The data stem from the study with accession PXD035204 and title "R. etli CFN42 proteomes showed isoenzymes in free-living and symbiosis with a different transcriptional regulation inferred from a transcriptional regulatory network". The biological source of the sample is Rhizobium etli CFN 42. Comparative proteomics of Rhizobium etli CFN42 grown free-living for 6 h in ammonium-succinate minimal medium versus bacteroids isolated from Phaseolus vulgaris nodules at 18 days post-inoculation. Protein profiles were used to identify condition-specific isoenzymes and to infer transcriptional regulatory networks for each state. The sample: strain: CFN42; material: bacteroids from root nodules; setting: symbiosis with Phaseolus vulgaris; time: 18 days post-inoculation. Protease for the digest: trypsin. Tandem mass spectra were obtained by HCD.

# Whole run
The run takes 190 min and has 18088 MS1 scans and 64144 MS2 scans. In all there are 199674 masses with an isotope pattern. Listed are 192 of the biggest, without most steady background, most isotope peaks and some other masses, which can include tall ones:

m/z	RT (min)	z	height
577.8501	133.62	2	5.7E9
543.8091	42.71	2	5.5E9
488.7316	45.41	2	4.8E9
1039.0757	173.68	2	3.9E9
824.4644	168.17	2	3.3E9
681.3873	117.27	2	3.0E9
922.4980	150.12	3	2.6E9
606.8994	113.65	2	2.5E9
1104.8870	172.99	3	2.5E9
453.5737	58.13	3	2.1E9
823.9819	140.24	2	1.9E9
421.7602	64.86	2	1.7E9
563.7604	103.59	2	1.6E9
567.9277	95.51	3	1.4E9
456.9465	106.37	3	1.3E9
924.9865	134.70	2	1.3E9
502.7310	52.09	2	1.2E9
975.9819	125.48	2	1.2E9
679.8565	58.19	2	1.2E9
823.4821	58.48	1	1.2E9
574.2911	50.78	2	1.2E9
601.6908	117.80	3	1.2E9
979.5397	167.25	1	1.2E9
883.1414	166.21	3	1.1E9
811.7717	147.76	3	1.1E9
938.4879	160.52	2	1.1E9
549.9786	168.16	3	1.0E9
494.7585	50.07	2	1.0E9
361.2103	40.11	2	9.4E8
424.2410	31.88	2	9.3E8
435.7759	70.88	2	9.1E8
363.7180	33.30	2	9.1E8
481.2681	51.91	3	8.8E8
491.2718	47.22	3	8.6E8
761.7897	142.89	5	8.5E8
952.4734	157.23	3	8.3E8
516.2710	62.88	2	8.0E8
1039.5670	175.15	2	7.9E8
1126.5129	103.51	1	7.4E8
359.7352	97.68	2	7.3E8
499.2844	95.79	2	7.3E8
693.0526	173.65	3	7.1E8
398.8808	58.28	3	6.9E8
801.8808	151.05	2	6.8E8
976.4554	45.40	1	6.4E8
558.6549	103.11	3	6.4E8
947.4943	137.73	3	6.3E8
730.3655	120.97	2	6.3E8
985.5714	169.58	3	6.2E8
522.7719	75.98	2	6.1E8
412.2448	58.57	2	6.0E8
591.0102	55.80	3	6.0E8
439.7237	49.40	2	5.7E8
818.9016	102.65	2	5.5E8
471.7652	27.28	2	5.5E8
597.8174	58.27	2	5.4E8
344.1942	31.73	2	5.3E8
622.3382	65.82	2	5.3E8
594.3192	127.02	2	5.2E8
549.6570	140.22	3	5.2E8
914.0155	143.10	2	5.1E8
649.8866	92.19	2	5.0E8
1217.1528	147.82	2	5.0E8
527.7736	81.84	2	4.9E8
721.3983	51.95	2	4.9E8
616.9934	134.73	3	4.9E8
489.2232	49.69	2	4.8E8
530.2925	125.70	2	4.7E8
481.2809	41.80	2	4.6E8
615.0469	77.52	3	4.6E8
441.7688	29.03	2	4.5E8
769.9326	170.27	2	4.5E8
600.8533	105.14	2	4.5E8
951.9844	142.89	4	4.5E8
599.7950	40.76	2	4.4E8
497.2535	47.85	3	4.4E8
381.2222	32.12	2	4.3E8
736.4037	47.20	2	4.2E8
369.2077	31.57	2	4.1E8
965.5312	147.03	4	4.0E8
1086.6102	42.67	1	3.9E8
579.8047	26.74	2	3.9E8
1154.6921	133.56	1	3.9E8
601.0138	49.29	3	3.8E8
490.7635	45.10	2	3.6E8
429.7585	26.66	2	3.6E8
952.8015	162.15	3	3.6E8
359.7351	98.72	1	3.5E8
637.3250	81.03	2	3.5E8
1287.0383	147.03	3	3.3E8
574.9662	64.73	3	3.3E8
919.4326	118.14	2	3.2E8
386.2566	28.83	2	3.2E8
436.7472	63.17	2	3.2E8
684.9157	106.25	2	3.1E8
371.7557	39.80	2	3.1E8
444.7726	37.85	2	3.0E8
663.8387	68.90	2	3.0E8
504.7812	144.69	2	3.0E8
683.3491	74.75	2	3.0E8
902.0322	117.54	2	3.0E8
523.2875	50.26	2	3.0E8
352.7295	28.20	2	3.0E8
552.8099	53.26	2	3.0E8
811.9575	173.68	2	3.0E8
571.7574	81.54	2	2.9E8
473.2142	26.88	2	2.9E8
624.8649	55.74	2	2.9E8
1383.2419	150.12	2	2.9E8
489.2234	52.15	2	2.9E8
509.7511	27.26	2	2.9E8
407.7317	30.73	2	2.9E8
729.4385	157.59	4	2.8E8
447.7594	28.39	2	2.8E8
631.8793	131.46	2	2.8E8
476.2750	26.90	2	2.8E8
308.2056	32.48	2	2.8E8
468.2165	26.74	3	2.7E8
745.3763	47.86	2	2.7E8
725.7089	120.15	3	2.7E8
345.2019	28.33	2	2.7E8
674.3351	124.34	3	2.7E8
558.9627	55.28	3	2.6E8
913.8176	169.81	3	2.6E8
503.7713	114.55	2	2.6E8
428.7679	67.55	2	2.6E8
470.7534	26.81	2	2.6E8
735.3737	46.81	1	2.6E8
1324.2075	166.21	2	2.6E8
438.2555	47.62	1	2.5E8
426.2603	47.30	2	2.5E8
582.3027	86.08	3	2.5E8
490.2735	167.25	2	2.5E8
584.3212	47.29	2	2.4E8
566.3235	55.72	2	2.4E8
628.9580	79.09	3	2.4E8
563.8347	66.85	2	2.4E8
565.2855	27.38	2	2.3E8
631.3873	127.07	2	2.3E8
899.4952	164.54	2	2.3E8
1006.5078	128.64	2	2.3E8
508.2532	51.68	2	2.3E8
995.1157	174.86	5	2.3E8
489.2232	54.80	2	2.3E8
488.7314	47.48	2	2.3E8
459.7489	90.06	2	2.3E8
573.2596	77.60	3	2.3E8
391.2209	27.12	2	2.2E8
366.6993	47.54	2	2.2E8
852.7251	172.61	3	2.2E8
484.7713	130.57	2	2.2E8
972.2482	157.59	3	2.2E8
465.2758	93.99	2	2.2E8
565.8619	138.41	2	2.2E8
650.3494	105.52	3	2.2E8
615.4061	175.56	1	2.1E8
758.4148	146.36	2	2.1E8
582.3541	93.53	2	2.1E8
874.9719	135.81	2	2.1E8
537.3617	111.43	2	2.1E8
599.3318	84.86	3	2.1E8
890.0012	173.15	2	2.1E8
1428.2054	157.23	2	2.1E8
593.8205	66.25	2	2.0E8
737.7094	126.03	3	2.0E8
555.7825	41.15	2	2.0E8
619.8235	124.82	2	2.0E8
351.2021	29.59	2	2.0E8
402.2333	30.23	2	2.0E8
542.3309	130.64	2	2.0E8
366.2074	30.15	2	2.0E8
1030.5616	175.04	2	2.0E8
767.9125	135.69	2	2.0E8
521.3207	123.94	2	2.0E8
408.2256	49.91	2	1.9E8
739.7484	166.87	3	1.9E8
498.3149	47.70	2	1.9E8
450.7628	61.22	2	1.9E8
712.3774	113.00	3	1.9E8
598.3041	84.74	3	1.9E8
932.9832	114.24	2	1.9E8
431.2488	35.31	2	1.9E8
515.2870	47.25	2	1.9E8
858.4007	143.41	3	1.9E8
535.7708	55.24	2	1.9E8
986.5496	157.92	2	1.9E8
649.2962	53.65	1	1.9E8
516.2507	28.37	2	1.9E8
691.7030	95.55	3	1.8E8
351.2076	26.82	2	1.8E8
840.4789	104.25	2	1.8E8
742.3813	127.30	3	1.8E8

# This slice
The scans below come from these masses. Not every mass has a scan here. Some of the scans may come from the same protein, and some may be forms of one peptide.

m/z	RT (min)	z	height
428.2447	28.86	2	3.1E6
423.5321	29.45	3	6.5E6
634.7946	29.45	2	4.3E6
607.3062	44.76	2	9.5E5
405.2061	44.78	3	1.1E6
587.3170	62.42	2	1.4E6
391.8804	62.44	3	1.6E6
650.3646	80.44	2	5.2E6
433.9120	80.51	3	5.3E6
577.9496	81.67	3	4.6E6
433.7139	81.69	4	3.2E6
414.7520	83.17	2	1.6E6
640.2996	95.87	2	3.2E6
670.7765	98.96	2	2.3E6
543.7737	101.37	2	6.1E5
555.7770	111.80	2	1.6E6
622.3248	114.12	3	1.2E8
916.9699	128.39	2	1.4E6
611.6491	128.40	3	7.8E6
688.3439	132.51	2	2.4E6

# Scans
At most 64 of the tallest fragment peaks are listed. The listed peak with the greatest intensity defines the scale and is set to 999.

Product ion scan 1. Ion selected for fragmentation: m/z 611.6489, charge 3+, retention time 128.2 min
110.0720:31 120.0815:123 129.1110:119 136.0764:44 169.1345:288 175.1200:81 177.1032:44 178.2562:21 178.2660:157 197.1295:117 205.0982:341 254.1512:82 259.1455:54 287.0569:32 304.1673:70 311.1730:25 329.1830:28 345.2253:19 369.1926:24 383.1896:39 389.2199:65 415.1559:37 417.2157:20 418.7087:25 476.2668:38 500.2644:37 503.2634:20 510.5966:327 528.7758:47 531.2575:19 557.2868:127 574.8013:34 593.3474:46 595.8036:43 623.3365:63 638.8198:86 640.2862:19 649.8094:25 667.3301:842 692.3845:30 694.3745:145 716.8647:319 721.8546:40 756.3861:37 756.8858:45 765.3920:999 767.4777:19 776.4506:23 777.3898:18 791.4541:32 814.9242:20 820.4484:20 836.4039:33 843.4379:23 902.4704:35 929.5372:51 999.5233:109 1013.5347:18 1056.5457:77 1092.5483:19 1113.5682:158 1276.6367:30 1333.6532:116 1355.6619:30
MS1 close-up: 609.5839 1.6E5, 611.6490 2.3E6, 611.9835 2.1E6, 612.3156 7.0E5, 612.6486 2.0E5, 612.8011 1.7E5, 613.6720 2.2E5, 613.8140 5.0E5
Top hit: FGVPVGYGGPHAAFMAVR - 99%
Marked peaks:
* 175.1200 = y1
* 345.2253 = y3
* 476.2668 = y4
* 623.3365 = y5
* 694.3745 = y6
* 902.4704 = y8
* 999.5233 = y9
* 500.2644 = y9++
* 1056.5457 = y10
* 528.7758 = y10++
* 1113.5682 = y11
* 557.2868 = y11++
* 1276.6367 = y12
* 638.8198 = y12++
* 1333.6532 = y13
* 667.3301 = y13++
* 716.8647 = y14++
* 765.3920 = y15++
* 510.5966 = y15+++
* 814.9242 = y16++
* 843.4379 = y17++
* 205.0982 = b2
* 304.1673 = b3
* 777.3898 = b8
* 177.1032 = a2
* 169.1345 = int(VP-CO)
* 197.1295 = int(VP)
* 254.1512 = int(GVP)
* 417.2157 = int(PVGY)
* 531.2575 = int(PVGYGG)
* 110.0720 = H immonium
* 120.0815 = F immonium
* 136.0764 = Y immonium

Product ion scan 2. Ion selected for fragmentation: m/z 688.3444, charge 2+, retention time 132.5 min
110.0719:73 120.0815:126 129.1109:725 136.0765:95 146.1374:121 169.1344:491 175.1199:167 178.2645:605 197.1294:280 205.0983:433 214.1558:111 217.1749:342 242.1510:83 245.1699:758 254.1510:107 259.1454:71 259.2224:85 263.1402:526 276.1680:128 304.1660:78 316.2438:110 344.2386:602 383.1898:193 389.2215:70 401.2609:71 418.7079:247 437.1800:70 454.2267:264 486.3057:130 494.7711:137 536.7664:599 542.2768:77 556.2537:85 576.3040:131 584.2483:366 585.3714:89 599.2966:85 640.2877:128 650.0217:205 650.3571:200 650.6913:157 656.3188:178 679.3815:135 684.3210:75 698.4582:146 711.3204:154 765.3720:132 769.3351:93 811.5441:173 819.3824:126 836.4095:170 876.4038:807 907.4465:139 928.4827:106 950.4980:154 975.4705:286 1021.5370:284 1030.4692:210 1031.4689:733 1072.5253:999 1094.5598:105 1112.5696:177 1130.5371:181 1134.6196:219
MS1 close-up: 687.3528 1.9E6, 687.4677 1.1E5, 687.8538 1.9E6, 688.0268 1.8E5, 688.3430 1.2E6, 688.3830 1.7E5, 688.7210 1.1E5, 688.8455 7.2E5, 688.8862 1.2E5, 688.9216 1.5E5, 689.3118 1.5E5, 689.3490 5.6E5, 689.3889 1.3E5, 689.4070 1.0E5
Compared with scan 1, this peptide measures about 457.25 Da lighter. The peaks in common include scan 1's b2 and b3. Shifted by that mass: scan 1's y9 to 542.2768 (y5 here), y10 to 599.2966 (y6 here), y11 to 656.3188 (y7 here), y12 to 819.3824 (y8 here), y13 to 876.4038 (y9 here).
Top hit: FGVPVGYGGPHAAF - 99%
Marked peaks:
* 542.2768 = y5
* 599.2966 = y6
* 656.3188 = y7
* 819.3824 = y8
* 876.4038 = y9
* 975.4705 = y10
* 1072.5253 = y11
* 536.7664 = y11++
* 205.0983 = b2
* 304.1660 = b3
* 254.1510 = int(GVP)
* 110.0719 = H immonium
* 120.0815 = F immonium
* 136.0765 = Y immonium

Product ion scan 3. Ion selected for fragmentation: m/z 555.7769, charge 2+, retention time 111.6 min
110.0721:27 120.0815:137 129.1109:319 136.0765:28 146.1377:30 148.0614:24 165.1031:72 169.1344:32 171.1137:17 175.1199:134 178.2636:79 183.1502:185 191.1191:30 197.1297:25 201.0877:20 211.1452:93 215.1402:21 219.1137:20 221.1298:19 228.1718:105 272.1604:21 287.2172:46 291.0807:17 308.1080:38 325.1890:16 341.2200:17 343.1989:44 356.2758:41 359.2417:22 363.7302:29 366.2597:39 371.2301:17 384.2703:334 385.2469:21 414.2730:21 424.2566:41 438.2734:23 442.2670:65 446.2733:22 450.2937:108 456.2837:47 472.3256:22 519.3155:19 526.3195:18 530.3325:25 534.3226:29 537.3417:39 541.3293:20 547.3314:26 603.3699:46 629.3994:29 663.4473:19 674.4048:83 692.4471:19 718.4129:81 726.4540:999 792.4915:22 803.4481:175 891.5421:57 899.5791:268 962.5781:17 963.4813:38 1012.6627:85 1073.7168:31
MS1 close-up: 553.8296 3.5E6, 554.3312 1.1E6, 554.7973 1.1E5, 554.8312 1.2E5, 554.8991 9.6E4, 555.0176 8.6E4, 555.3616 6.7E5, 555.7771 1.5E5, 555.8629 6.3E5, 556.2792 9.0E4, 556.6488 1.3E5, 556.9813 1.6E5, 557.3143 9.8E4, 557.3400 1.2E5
Top hit: FC(cam)EAMLAIR - 99%
Marked peaks:
* 175.1199 = y1
* 359.2417 = y3
* 472.3256 = y4
* 603.3699 = y5
* 674.4048 = y6
* 803.4481 = y7
* 963.4813 = y8
* 308.1080 = b2
* 120.0815 = F immonium

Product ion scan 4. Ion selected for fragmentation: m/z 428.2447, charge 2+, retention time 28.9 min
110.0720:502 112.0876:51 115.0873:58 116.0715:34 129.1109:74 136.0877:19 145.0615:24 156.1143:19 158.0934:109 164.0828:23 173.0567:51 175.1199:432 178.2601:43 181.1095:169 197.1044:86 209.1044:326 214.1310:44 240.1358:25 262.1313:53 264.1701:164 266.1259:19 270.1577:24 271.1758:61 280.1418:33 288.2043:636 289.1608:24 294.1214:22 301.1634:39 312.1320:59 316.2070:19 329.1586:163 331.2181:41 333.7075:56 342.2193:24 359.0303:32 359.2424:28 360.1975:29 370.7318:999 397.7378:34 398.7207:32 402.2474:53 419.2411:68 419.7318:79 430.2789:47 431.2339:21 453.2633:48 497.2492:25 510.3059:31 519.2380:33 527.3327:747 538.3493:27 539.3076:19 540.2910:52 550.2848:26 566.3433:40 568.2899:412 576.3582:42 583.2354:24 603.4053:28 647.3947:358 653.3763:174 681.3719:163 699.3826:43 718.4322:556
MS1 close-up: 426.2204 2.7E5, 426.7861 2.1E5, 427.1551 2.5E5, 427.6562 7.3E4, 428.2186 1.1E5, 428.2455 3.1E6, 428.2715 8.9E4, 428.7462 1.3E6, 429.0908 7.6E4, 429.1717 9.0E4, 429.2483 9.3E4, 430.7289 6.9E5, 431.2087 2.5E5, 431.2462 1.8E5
Top hit: DGRPAAIR - 99%
Marked peaks:
* 175.1199 = y1
* 288.2043 = y2
* 359.2424 = y3
* 430.2789 = y4
* 527.3327 = y5
* 264.1701 = y5++
* 342.2193 = y6++
* 370.7318 = y7++
* 173.0567 = b2
* 329.1586 = b3
* 497.2492 = b5
* 568.2899 = b6
* 681.3719 = b7
* 158.0934 = y1-NH3
* 271.1758 = y2-NH3
* 510.3059 = y5-NH3
* 333.7075 = y6-NH3++
* 312.1320 = b3-NH3
* 145.0615 = a2
* 301.1634 = a3
* 540.2910 = a6
* 653.3763 = a7
* 419.2411 = prec-H2O++
* 419.7318 = prec-NH3++
* 214.1310 = int(GR)
* 240.1358 = int(PAA)
* 112.0876 = R-NH3 immonium

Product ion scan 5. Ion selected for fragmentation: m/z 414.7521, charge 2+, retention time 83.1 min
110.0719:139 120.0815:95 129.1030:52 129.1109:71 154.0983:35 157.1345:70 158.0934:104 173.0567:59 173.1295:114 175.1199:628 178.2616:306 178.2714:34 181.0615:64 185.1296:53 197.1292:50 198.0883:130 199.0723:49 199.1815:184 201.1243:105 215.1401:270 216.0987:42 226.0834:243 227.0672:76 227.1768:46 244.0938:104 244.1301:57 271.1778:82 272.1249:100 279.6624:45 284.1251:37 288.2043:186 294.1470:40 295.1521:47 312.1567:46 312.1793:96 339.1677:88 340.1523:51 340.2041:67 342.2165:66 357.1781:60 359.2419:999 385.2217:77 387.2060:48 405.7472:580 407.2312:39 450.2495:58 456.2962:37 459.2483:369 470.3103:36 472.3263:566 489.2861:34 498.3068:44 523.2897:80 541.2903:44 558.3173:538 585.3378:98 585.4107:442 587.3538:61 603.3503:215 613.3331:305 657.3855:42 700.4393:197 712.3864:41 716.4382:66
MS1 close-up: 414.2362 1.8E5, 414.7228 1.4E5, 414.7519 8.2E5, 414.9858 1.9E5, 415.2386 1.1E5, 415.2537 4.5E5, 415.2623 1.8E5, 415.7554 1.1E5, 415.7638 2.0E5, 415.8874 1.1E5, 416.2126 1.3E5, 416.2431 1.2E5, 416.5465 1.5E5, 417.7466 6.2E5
Top hit: QDLIAIR - 99%
Marked peaks:
* 175.1199 = y1
* 288.2043 = y2
* 359.2419 = y3
* 472.3263 = y4
* 585.4107 = y5
* 700.4393 = y6
* 244.0938 = b2
* 357.1781 = b3
* 158.0934 = y1-NH3
* 271.1778 = y2-NH3
* 342.2165 = y3-NH3
* 226.0834 = b2-H2O
* 227.0672 = b2-NH3
* 339.1677 = b3-H2O
* 340.1523 = b3-NH3
* 523.2897 = b5-H2O
* 216.0987 = a2
* 405.7472 = prec-H2O++
* 157.1345 = int(IA-CO)
* 185.1296 = int(IA)
* 199.1815 = int(LI-CO)
* 227.1768 = int(LI)

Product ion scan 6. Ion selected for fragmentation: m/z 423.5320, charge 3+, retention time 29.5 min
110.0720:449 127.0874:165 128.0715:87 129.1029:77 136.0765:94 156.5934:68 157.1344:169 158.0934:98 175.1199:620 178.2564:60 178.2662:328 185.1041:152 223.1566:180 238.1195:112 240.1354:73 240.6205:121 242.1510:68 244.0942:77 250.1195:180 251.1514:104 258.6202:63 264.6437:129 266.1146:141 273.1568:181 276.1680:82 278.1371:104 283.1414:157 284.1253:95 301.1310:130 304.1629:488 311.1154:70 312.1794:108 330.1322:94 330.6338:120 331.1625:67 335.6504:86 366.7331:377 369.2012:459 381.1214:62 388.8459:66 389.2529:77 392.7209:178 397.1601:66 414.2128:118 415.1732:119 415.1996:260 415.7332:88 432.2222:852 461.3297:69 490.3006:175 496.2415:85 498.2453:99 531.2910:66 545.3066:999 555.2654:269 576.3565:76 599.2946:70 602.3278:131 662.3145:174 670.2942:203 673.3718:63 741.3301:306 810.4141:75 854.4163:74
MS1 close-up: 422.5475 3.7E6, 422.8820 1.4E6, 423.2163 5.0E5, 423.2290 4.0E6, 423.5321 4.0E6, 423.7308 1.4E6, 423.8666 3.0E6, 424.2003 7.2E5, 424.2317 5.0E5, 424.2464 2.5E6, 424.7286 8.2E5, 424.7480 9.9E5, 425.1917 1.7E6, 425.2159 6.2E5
Top hit: NYHIAN(deam)GEGHR - 99%
Marked peaks:
* 175.1199 = y1
* 312.1794 = y2
* 156.5934 = y2++
* 369.2012 = y3
* 185.1041 = y3++
* 498.2453 = y4
* 555.2654 = y5
* 278.1371 = y5++
* 670.2942 = y6
* 335.6504 = y6++
* 741.3301 = y7
* 854.4163 = y8
* 496.2415 = y9++
* 331.1625 = y9+++
* 415.1732 = b3
* 599.2946 = b5
* 158.0934 = y1-NH3
* 240.6205 = y4-H2O++
* 397.1601 = b3-H2O
* 250.1195 = a2
* 244.0942 = int(AN(deam)G)
* 414.2128 = int(YHI)
* 110.0720 = H immonium
* 136.0765 = Y immonium

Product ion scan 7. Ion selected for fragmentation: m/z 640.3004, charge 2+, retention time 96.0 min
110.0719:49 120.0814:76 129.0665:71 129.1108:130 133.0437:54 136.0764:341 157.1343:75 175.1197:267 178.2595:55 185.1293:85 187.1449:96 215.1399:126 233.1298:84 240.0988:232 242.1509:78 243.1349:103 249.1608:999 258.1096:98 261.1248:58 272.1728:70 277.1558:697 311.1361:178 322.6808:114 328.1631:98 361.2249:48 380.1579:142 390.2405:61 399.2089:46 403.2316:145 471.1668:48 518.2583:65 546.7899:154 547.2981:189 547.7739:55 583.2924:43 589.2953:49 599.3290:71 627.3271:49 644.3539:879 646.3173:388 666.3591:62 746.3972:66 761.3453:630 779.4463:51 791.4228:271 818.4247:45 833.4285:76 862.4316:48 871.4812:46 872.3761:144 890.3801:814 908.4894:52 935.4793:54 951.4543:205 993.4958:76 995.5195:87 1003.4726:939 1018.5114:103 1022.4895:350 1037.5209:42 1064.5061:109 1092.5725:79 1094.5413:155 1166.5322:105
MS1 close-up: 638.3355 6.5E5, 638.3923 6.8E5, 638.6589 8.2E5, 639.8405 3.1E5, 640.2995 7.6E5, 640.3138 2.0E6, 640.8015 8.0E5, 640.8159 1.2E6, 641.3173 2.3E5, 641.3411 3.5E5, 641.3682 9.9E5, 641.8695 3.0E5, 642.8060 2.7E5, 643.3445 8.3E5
Top hit: EQAC(cam)FPPGAFR - 99%
Marked peaks:
* 175.1197 = y1
* 547.2981 = y5
* 644.3539 = y6
* 322.6808 = y6++
* 791.4228 = y7
* 951.4543 = y8
* 1022.4895 = y9
* 258.1096 = b2
* 627.3271 = y6-NH3
* 240.0988 = b2-H2O
* 311.1361 = b3-H2O
* 471.1668 = b4-H2O
* 120.0814 = F immonium
* 133.0437 = C(cam) immonium
Likely co-fragmented peptide: LYIEDGADIDR (2+), giving b2 277.1558, b3 390.2405, y3 403.2316, y4 518.2583, y5 589.2953, y6 646.3173, y7 761.3453, y9 1003.4726, y10 1166.5322

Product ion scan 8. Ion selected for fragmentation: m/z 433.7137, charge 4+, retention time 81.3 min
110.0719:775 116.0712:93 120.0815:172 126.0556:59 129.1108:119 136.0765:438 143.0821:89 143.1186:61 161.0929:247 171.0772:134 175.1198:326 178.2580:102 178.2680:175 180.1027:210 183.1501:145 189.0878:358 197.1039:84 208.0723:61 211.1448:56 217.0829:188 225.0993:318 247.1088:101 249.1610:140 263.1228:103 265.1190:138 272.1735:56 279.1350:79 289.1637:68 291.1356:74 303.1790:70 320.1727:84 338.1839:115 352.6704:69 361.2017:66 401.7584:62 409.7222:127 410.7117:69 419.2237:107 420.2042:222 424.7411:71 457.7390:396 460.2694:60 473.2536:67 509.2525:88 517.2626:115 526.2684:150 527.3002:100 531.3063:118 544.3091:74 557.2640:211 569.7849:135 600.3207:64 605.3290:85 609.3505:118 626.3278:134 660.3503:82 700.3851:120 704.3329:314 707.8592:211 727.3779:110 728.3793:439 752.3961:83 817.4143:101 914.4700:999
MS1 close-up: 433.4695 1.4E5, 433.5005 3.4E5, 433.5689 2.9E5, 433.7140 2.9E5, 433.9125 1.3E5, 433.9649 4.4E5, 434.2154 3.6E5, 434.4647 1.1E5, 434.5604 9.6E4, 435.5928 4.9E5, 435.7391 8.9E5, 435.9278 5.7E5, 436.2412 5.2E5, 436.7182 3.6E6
Top hit: TSEYLSHPIFHMNR - 99%
Marked peaks:
* 175.1198 = y1
* 289.1637 = y2
* 420.2042 = y3
* 557.2640 = y4
* 279.1350 = y4++
* 704.3329 = y5
* 352.6704 = y5++
* 817.4143 = y6
* 914.4700 = y7
* 457.7390 = y7++
* 526.2684 = y8++
* 569.7849 = y9++
* 626.3278 = y10++
* 707.8592 = y11++
* 189.0878 = b2
* 171.0772 = b2-H2O
* 161.0929 = a2
* 183.1501 = int(PI-CO)
* 197.1039 = int(SH-CO)
* 211.1448 = int(PI)
* 217.0829 = int(SE)
* 225.0993 = int(SH)
* 320.1727 = int(LSH-H2O)
* 338.1839 = int(LSH)
* 110.0719 = H immonium
* 120.0815 = F immonium
* 136.0765 = Y immonium

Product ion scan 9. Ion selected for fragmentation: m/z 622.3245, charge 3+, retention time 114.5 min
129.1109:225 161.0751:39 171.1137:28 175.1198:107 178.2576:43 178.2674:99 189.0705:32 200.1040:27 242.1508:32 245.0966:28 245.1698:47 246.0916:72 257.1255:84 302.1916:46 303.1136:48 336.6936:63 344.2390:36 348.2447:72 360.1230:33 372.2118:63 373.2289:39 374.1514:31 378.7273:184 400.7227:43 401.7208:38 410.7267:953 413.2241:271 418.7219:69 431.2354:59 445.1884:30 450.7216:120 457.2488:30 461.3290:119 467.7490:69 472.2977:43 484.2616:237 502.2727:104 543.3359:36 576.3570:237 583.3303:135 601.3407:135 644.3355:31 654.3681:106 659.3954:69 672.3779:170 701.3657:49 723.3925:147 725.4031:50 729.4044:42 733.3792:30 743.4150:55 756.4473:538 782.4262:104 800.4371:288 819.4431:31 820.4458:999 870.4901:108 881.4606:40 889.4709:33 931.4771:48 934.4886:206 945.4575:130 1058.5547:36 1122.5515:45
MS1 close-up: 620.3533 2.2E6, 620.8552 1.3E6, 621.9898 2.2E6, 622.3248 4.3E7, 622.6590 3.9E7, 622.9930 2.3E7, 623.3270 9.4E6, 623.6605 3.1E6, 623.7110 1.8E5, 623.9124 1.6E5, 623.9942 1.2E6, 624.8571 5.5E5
Top hit: no confident match

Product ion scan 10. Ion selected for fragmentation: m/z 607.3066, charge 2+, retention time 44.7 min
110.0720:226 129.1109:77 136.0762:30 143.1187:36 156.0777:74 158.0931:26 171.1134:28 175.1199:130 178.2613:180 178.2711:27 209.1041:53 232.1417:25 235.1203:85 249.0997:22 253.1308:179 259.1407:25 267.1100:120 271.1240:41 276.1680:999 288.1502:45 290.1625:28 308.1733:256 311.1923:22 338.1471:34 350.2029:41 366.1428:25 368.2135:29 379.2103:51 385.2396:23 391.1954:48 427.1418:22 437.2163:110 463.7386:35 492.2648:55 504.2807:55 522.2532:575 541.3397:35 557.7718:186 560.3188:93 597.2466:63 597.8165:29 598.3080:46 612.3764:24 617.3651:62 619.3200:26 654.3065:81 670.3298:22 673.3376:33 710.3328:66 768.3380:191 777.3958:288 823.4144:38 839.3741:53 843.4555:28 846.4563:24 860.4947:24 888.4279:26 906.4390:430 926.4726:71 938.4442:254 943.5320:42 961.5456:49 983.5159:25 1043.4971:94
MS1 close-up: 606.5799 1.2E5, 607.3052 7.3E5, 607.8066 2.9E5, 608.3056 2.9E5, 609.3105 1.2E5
Top hit: VAHEC(cam)IIDTR - 99%
Marked peaks:
* 175.1199 = y1
* 276.1680 = y2
* 391.1954 = y3
* 504.2807 = y4
* 617.3651 = y5
* 777.3958 = y6
* 906.4390 = y7
* 1043.4971 = y8
* 522.2532 = y8++
* 557.7718 = y9++
* 171.1134 = b2
* 308.1733 = b3
* 437.2163 = b4
* 597.2466 = b5
* 710.3328 = b6
* 823.4144 = b7
* 938.4442 = b8
* 158.0931 = y1-NH3
* 259.1407 = y2-NH3
* 888.4279 = y7-H2O
* 290.1625 = b3-H2O
* 143.1187 = a2
* 209.1041 = int(AH)
* 249.0997 = int(HE-H2O)
* 267.1100 = int(HE)
* 338.1471 = int(AHE)
* 427.1418 = int(HEC(cam))
* 110.0720 = H immonium

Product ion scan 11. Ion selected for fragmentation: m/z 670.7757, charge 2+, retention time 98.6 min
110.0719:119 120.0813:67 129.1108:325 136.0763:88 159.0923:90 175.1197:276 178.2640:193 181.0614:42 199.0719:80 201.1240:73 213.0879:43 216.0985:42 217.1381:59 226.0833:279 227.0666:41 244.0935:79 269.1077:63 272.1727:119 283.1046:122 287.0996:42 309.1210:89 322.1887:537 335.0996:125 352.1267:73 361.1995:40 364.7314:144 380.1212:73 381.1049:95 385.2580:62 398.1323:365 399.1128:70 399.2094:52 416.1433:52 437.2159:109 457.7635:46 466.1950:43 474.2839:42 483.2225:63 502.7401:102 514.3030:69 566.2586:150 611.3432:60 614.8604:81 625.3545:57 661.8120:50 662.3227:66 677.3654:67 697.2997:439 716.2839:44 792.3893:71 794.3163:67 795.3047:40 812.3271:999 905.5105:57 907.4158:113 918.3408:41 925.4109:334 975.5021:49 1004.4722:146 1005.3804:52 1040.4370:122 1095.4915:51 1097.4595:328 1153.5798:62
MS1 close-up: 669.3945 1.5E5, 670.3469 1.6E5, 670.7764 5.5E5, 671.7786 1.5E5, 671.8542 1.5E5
Top hit: ENGDIDMEDFR - 99%
Marked peaks:
* 175.1197 = y1
* 322.1887 = y2
* 437.2159 = y3
* 566.2586 = y4
* 697.2997 = y5
* 812.3271 = y6
* 925.4109 = y7
* 1040.4370 = y8
* 1097.4595 = y9
* 244.0935 = b2
* 416.1433 = b4
* 794.3163 = y6-H2O
* 795.3047 = y6-NH3
* 226.0833 = b2-H2O
* 227.0666 = b2-NH3
* 283.1046 = b3-H2O
* 398.1323 = b4-H2O
* 399.1128 = b4-NH3
* 216.0985 = a2
* 287.0996 = int(NGD)
* 120.0813 = F immonium

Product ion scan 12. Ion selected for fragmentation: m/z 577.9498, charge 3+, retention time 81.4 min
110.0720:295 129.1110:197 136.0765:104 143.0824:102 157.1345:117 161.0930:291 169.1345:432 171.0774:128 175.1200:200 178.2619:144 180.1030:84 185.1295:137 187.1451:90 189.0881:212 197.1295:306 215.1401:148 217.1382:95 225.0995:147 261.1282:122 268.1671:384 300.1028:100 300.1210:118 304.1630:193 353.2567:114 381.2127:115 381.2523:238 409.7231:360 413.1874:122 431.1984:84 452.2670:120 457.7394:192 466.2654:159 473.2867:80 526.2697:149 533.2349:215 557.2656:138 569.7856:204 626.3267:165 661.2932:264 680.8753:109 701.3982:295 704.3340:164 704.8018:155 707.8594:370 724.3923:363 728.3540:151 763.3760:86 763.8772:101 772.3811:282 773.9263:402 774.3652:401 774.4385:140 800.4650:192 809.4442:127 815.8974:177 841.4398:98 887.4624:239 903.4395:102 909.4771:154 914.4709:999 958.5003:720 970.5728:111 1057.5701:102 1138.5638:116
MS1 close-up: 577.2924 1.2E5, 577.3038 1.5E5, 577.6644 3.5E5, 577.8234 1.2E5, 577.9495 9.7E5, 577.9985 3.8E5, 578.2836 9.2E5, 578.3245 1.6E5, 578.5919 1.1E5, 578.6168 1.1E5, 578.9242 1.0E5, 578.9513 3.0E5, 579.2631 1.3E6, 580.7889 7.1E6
Same neutral mass as scan 8, in a different charge state and at about the same time. Shared peaks include scan 8's y4, y5, y7, y7++, y8++, y9++, y10++ and y11++.
Top hit: TSEYLSHPIFHMNR - 99%
Marked peaks:
* 175.1200 = y1
* 557.2656 = y4
* 704.3340 = y5
* 914.4709 = y7
* 457.7394 = y7++
* 526.2697 = y8++
* 1138.5638 = y9
* 569.7856 = y9++
* 626.3267 = y10++
* 707.8594 = y11++
* 772.3811 = y12++
* 815.8974 = y13++
* 189.0881 = b2
* 763.3760 = y12-H2O++
* 171.0774 = b2-H2O
* 300.1210 = b3-H2O
* 161.0930 = a2
* 110.0720 = H immonium
* 136.0765 = Y immonium
* 763.8772 = y12-H2O++ M+1

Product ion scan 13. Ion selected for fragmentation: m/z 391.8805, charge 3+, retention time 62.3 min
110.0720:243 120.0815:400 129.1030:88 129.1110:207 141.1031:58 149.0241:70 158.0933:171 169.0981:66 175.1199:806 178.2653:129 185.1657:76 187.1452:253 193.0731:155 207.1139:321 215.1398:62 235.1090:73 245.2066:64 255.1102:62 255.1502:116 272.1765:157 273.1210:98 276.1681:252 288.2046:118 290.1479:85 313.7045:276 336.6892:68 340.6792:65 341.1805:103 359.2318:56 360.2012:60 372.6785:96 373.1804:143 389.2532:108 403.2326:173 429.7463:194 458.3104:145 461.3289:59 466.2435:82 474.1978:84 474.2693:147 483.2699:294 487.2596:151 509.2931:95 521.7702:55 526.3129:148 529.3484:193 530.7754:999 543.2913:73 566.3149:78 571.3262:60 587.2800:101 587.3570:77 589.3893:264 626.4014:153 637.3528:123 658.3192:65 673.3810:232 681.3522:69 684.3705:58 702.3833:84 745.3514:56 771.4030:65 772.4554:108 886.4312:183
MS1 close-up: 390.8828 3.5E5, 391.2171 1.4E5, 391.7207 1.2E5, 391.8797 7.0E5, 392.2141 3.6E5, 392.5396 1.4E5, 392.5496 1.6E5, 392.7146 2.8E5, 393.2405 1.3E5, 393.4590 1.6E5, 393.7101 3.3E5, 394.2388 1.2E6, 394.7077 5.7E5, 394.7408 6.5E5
Top hit: LSDRDLALDR - 99%
Marked peaks:
* 175.1199 = y1
* 290.1479 = y2
* 403.2326 = y3
* 474.2693 = y4
* 587.3570 = y5
* 702.3833 = y6
* 429.7463 = y7++
* 487.2596 = y8++
* 530.7754 = y9++
* 587.2800 = b5
* 771.4030 = b7
* 158.0933 = y1-NH3
* 273.1210 = y2-NH3
* 684.3705 = y6-H2O
* 521.7702 = y9-H2O++
* 474.1978 = int(SDRD)

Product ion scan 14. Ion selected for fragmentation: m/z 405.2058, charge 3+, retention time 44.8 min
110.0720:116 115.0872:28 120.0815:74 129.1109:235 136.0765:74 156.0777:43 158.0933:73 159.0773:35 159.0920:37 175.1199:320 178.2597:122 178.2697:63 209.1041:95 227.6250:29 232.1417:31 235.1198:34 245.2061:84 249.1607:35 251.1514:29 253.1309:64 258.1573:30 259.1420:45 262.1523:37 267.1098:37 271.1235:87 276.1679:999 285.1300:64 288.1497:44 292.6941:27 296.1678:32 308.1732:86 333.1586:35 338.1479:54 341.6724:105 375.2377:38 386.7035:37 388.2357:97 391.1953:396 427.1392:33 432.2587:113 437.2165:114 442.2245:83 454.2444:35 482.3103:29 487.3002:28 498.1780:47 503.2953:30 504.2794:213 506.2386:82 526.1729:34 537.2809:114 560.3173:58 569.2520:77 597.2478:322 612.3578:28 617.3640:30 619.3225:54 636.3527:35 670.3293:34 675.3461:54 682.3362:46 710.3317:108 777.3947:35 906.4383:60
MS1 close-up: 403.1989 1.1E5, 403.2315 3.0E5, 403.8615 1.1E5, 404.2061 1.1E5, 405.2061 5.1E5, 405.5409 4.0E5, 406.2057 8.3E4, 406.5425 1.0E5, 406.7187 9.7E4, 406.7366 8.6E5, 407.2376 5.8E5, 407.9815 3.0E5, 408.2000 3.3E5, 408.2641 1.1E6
The same neutral mass as scan 10, at another charge and at about the same time. The peaks in common include scan 10's b6, y1, y2, y3, y4, y5, y6 and y7.
Top hit: VAHEC(cam)IIDTR - 99%
Marked peaks:
* 175.1199 = y1
* 276.1679 = y2
* 391.1953 = y3
* 504.2794 = y4
* 617.3640 = y5
* 777.3947 = y6
* 906.4383 = y7
* 308.1732 = b3
* 437.2165 = b4
* 597.2478 = b5
* 710.3317 = b6
* 158.0933 = y1-NH3
* 258.1573 = y2-H2O
* 259.1420 = y2-NH3
* 569.2520 = a5
* 682.3362 = a6
* 209.1041 = int(AH)
* 267.1098 = int(HE)
* 338.1479 = int(AHE)
* 427.1392 = int(HEC(cam))
* 498.1780 = int(AHEC(cam))
* 110.0720 = H immonium

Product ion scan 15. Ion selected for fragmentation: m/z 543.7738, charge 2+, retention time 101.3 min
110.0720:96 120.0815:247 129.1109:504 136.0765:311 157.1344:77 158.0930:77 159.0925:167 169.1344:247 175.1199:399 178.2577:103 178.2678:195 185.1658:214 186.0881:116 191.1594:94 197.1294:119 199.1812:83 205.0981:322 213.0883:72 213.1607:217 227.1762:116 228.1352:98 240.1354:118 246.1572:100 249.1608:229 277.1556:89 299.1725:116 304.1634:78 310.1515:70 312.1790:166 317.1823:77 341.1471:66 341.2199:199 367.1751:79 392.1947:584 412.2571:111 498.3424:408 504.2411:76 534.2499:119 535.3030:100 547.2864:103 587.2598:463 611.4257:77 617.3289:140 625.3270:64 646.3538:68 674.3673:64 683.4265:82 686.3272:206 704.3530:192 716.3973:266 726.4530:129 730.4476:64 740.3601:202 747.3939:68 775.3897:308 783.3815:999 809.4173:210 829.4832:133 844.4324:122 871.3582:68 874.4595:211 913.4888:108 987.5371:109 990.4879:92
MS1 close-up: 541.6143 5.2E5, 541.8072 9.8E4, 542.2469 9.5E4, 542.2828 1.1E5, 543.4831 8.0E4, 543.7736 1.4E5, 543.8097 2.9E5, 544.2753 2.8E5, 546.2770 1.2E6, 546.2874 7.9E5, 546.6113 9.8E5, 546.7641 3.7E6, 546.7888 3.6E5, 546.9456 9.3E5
Compared with scan 2, the neutral mass is about 289.14 Da lighter. The peaks in common include scan 2's b2 and b3. Moved by the same mass: scan 2's y6 to 310.1515 (y3 here), y7 to 367.1751 (y4 here), y9 to 587.2598 (y6 here), y10 to 686.3272 (y7 here), y11 to 783.3815 (y8 here).
Top hit: FGVPVGYGGPH - 99%
Marked peaks:
* 310.1515 = y3
* 367.1751 = y4
* 587.2598 = y6
* 686.3272 = y7
* 783.3815 = y8
* 392.1947 = y8++
* 205.0981 = b2
* 304.1634 = b3
* 110.0720 = H immonium
* 120.0815 = F immonium
* 136.0765 = Y immonium

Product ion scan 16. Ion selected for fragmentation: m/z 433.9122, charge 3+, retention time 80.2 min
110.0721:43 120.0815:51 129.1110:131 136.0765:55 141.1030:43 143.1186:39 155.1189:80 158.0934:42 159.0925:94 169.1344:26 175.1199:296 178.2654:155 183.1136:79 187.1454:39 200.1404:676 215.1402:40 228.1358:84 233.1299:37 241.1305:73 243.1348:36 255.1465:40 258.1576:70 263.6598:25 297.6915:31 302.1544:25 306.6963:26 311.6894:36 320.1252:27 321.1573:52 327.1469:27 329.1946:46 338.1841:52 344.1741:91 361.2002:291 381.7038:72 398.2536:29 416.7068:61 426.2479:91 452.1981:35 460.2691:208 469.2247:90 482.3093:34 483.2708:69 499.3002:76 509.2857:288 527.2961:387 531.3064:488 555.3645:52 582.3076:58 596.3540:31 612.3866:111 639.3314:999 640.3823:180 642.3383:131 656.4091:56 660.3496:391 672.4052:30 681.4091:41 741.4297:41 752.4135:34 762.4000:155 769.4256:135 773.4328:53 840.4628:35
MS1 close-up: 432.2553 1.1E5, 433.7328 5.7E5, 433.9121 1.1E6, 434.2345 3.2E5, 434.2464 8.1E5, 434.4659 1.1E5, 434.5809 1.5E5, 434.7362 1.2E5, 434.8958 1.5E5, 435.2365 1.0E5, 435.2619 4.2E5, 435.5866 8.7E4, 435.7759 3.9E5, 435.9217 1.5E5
Top hit: TRPATLEAVWR - 99%
Marked peaks:
* 175.1199 = y1
* 361.2002 = y2
* 460.2691 = y3
* 531.3064 = y4
* 660.3496 = y5
* 773.4328 = y6
* 258.1576 = b2
* 426.2479 = b4
* 527.2961 = b5
* 640.3823 = b6
* 769.4256 = b7
* 840.4628 = b8
* 158.0934 = y1-NH3
* 344.1741 = y2-NH3
* 642.3383 = y5-H2O
* 241.1305 = b2-NH3
* 338.1841 = b3-NH3
* 509.2857 = b5-H2O
* 255.1465 = b5-H2O++
* 311.6894 = b6-H2O++
* 398.2536 = a4
* 499.3002 = a5
* 612.3866 = a6
* 741.4297 = a7
* 187.1454 = int(TL-CO)
* 215.1402 = int(TL)
* 243.1348 = int(LE)
* 159.0925 = W immonium
Likely co-fragmented peptide: NIGLMYR (2+), giving b2 228.1358, y3 469.2247, y4 582.3076, y5 639.3314, y6 752.4135

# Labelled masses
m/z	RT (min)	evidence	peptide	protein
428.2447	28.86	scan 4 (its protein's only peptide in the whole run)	DGRPAAIR	Hypothetical conserved protein (Q2K1X1) (rests on one peptide)
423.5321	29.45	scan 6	NYHIAN(deam)GEGHR	gcvP
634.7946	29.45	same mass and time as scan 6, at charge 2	NYHIAN(deam)GEGHR	gcvP
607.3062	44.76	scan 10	VAHEC(cam)IIDTR	gcvP
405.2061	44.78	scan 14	VAHEC(cam)IIDTR	gcvP
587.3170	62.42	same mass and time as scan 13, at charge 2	LSDRDLALDR	gcvP
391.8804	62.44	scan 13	LSDRDLALDR	gcvP
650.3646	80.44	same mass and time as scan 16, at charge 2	TRPATLEAVWR	gcvP
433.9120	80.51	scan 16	TRPATLEAVWR	gcvP
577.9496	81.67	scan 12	TSEYLSHPIFHMNR	gcvP
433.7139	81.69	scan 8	TSEYLSHPIFHMNR	gcvP
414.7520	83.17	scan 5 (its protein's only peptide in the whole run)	QDLIAIR	Uncharacterized protein (Q2K647) (rests on one peptide)
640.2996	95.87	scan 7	EQAC(cam)FPPGAFR	gcvP
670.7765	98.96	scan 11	ENGDIDMEDFR	gcvP
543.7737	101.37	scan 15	FGVPVGYGGPH	gcvP
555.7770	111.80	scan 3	FC(cam)EAMLAIR	gcvP
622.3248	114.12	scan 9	not assigned	-
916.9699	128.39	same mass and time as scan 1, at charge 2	FGVPVGYGGPHAAFMAVR	gcvP
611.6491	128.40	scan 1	FGVPVGYGGPHAAFMAVR	gcvP
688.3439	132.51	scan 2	FGVPVGYGGPHAAF	gcvP

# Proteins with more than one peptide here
- Scans 1, 2, 3, 6, 7, 8, 10, 11, 12, 13, 14, 15 and 16: 11 peptides of Glycine dehydrogenase (decarboxylating) (gcvP, Q2K813). These scans cover residues 276-293, 432-442, 466-479, 491-500, 581-591, 622-632, 802-811, 862-870 and 909-919 of its 954 residues.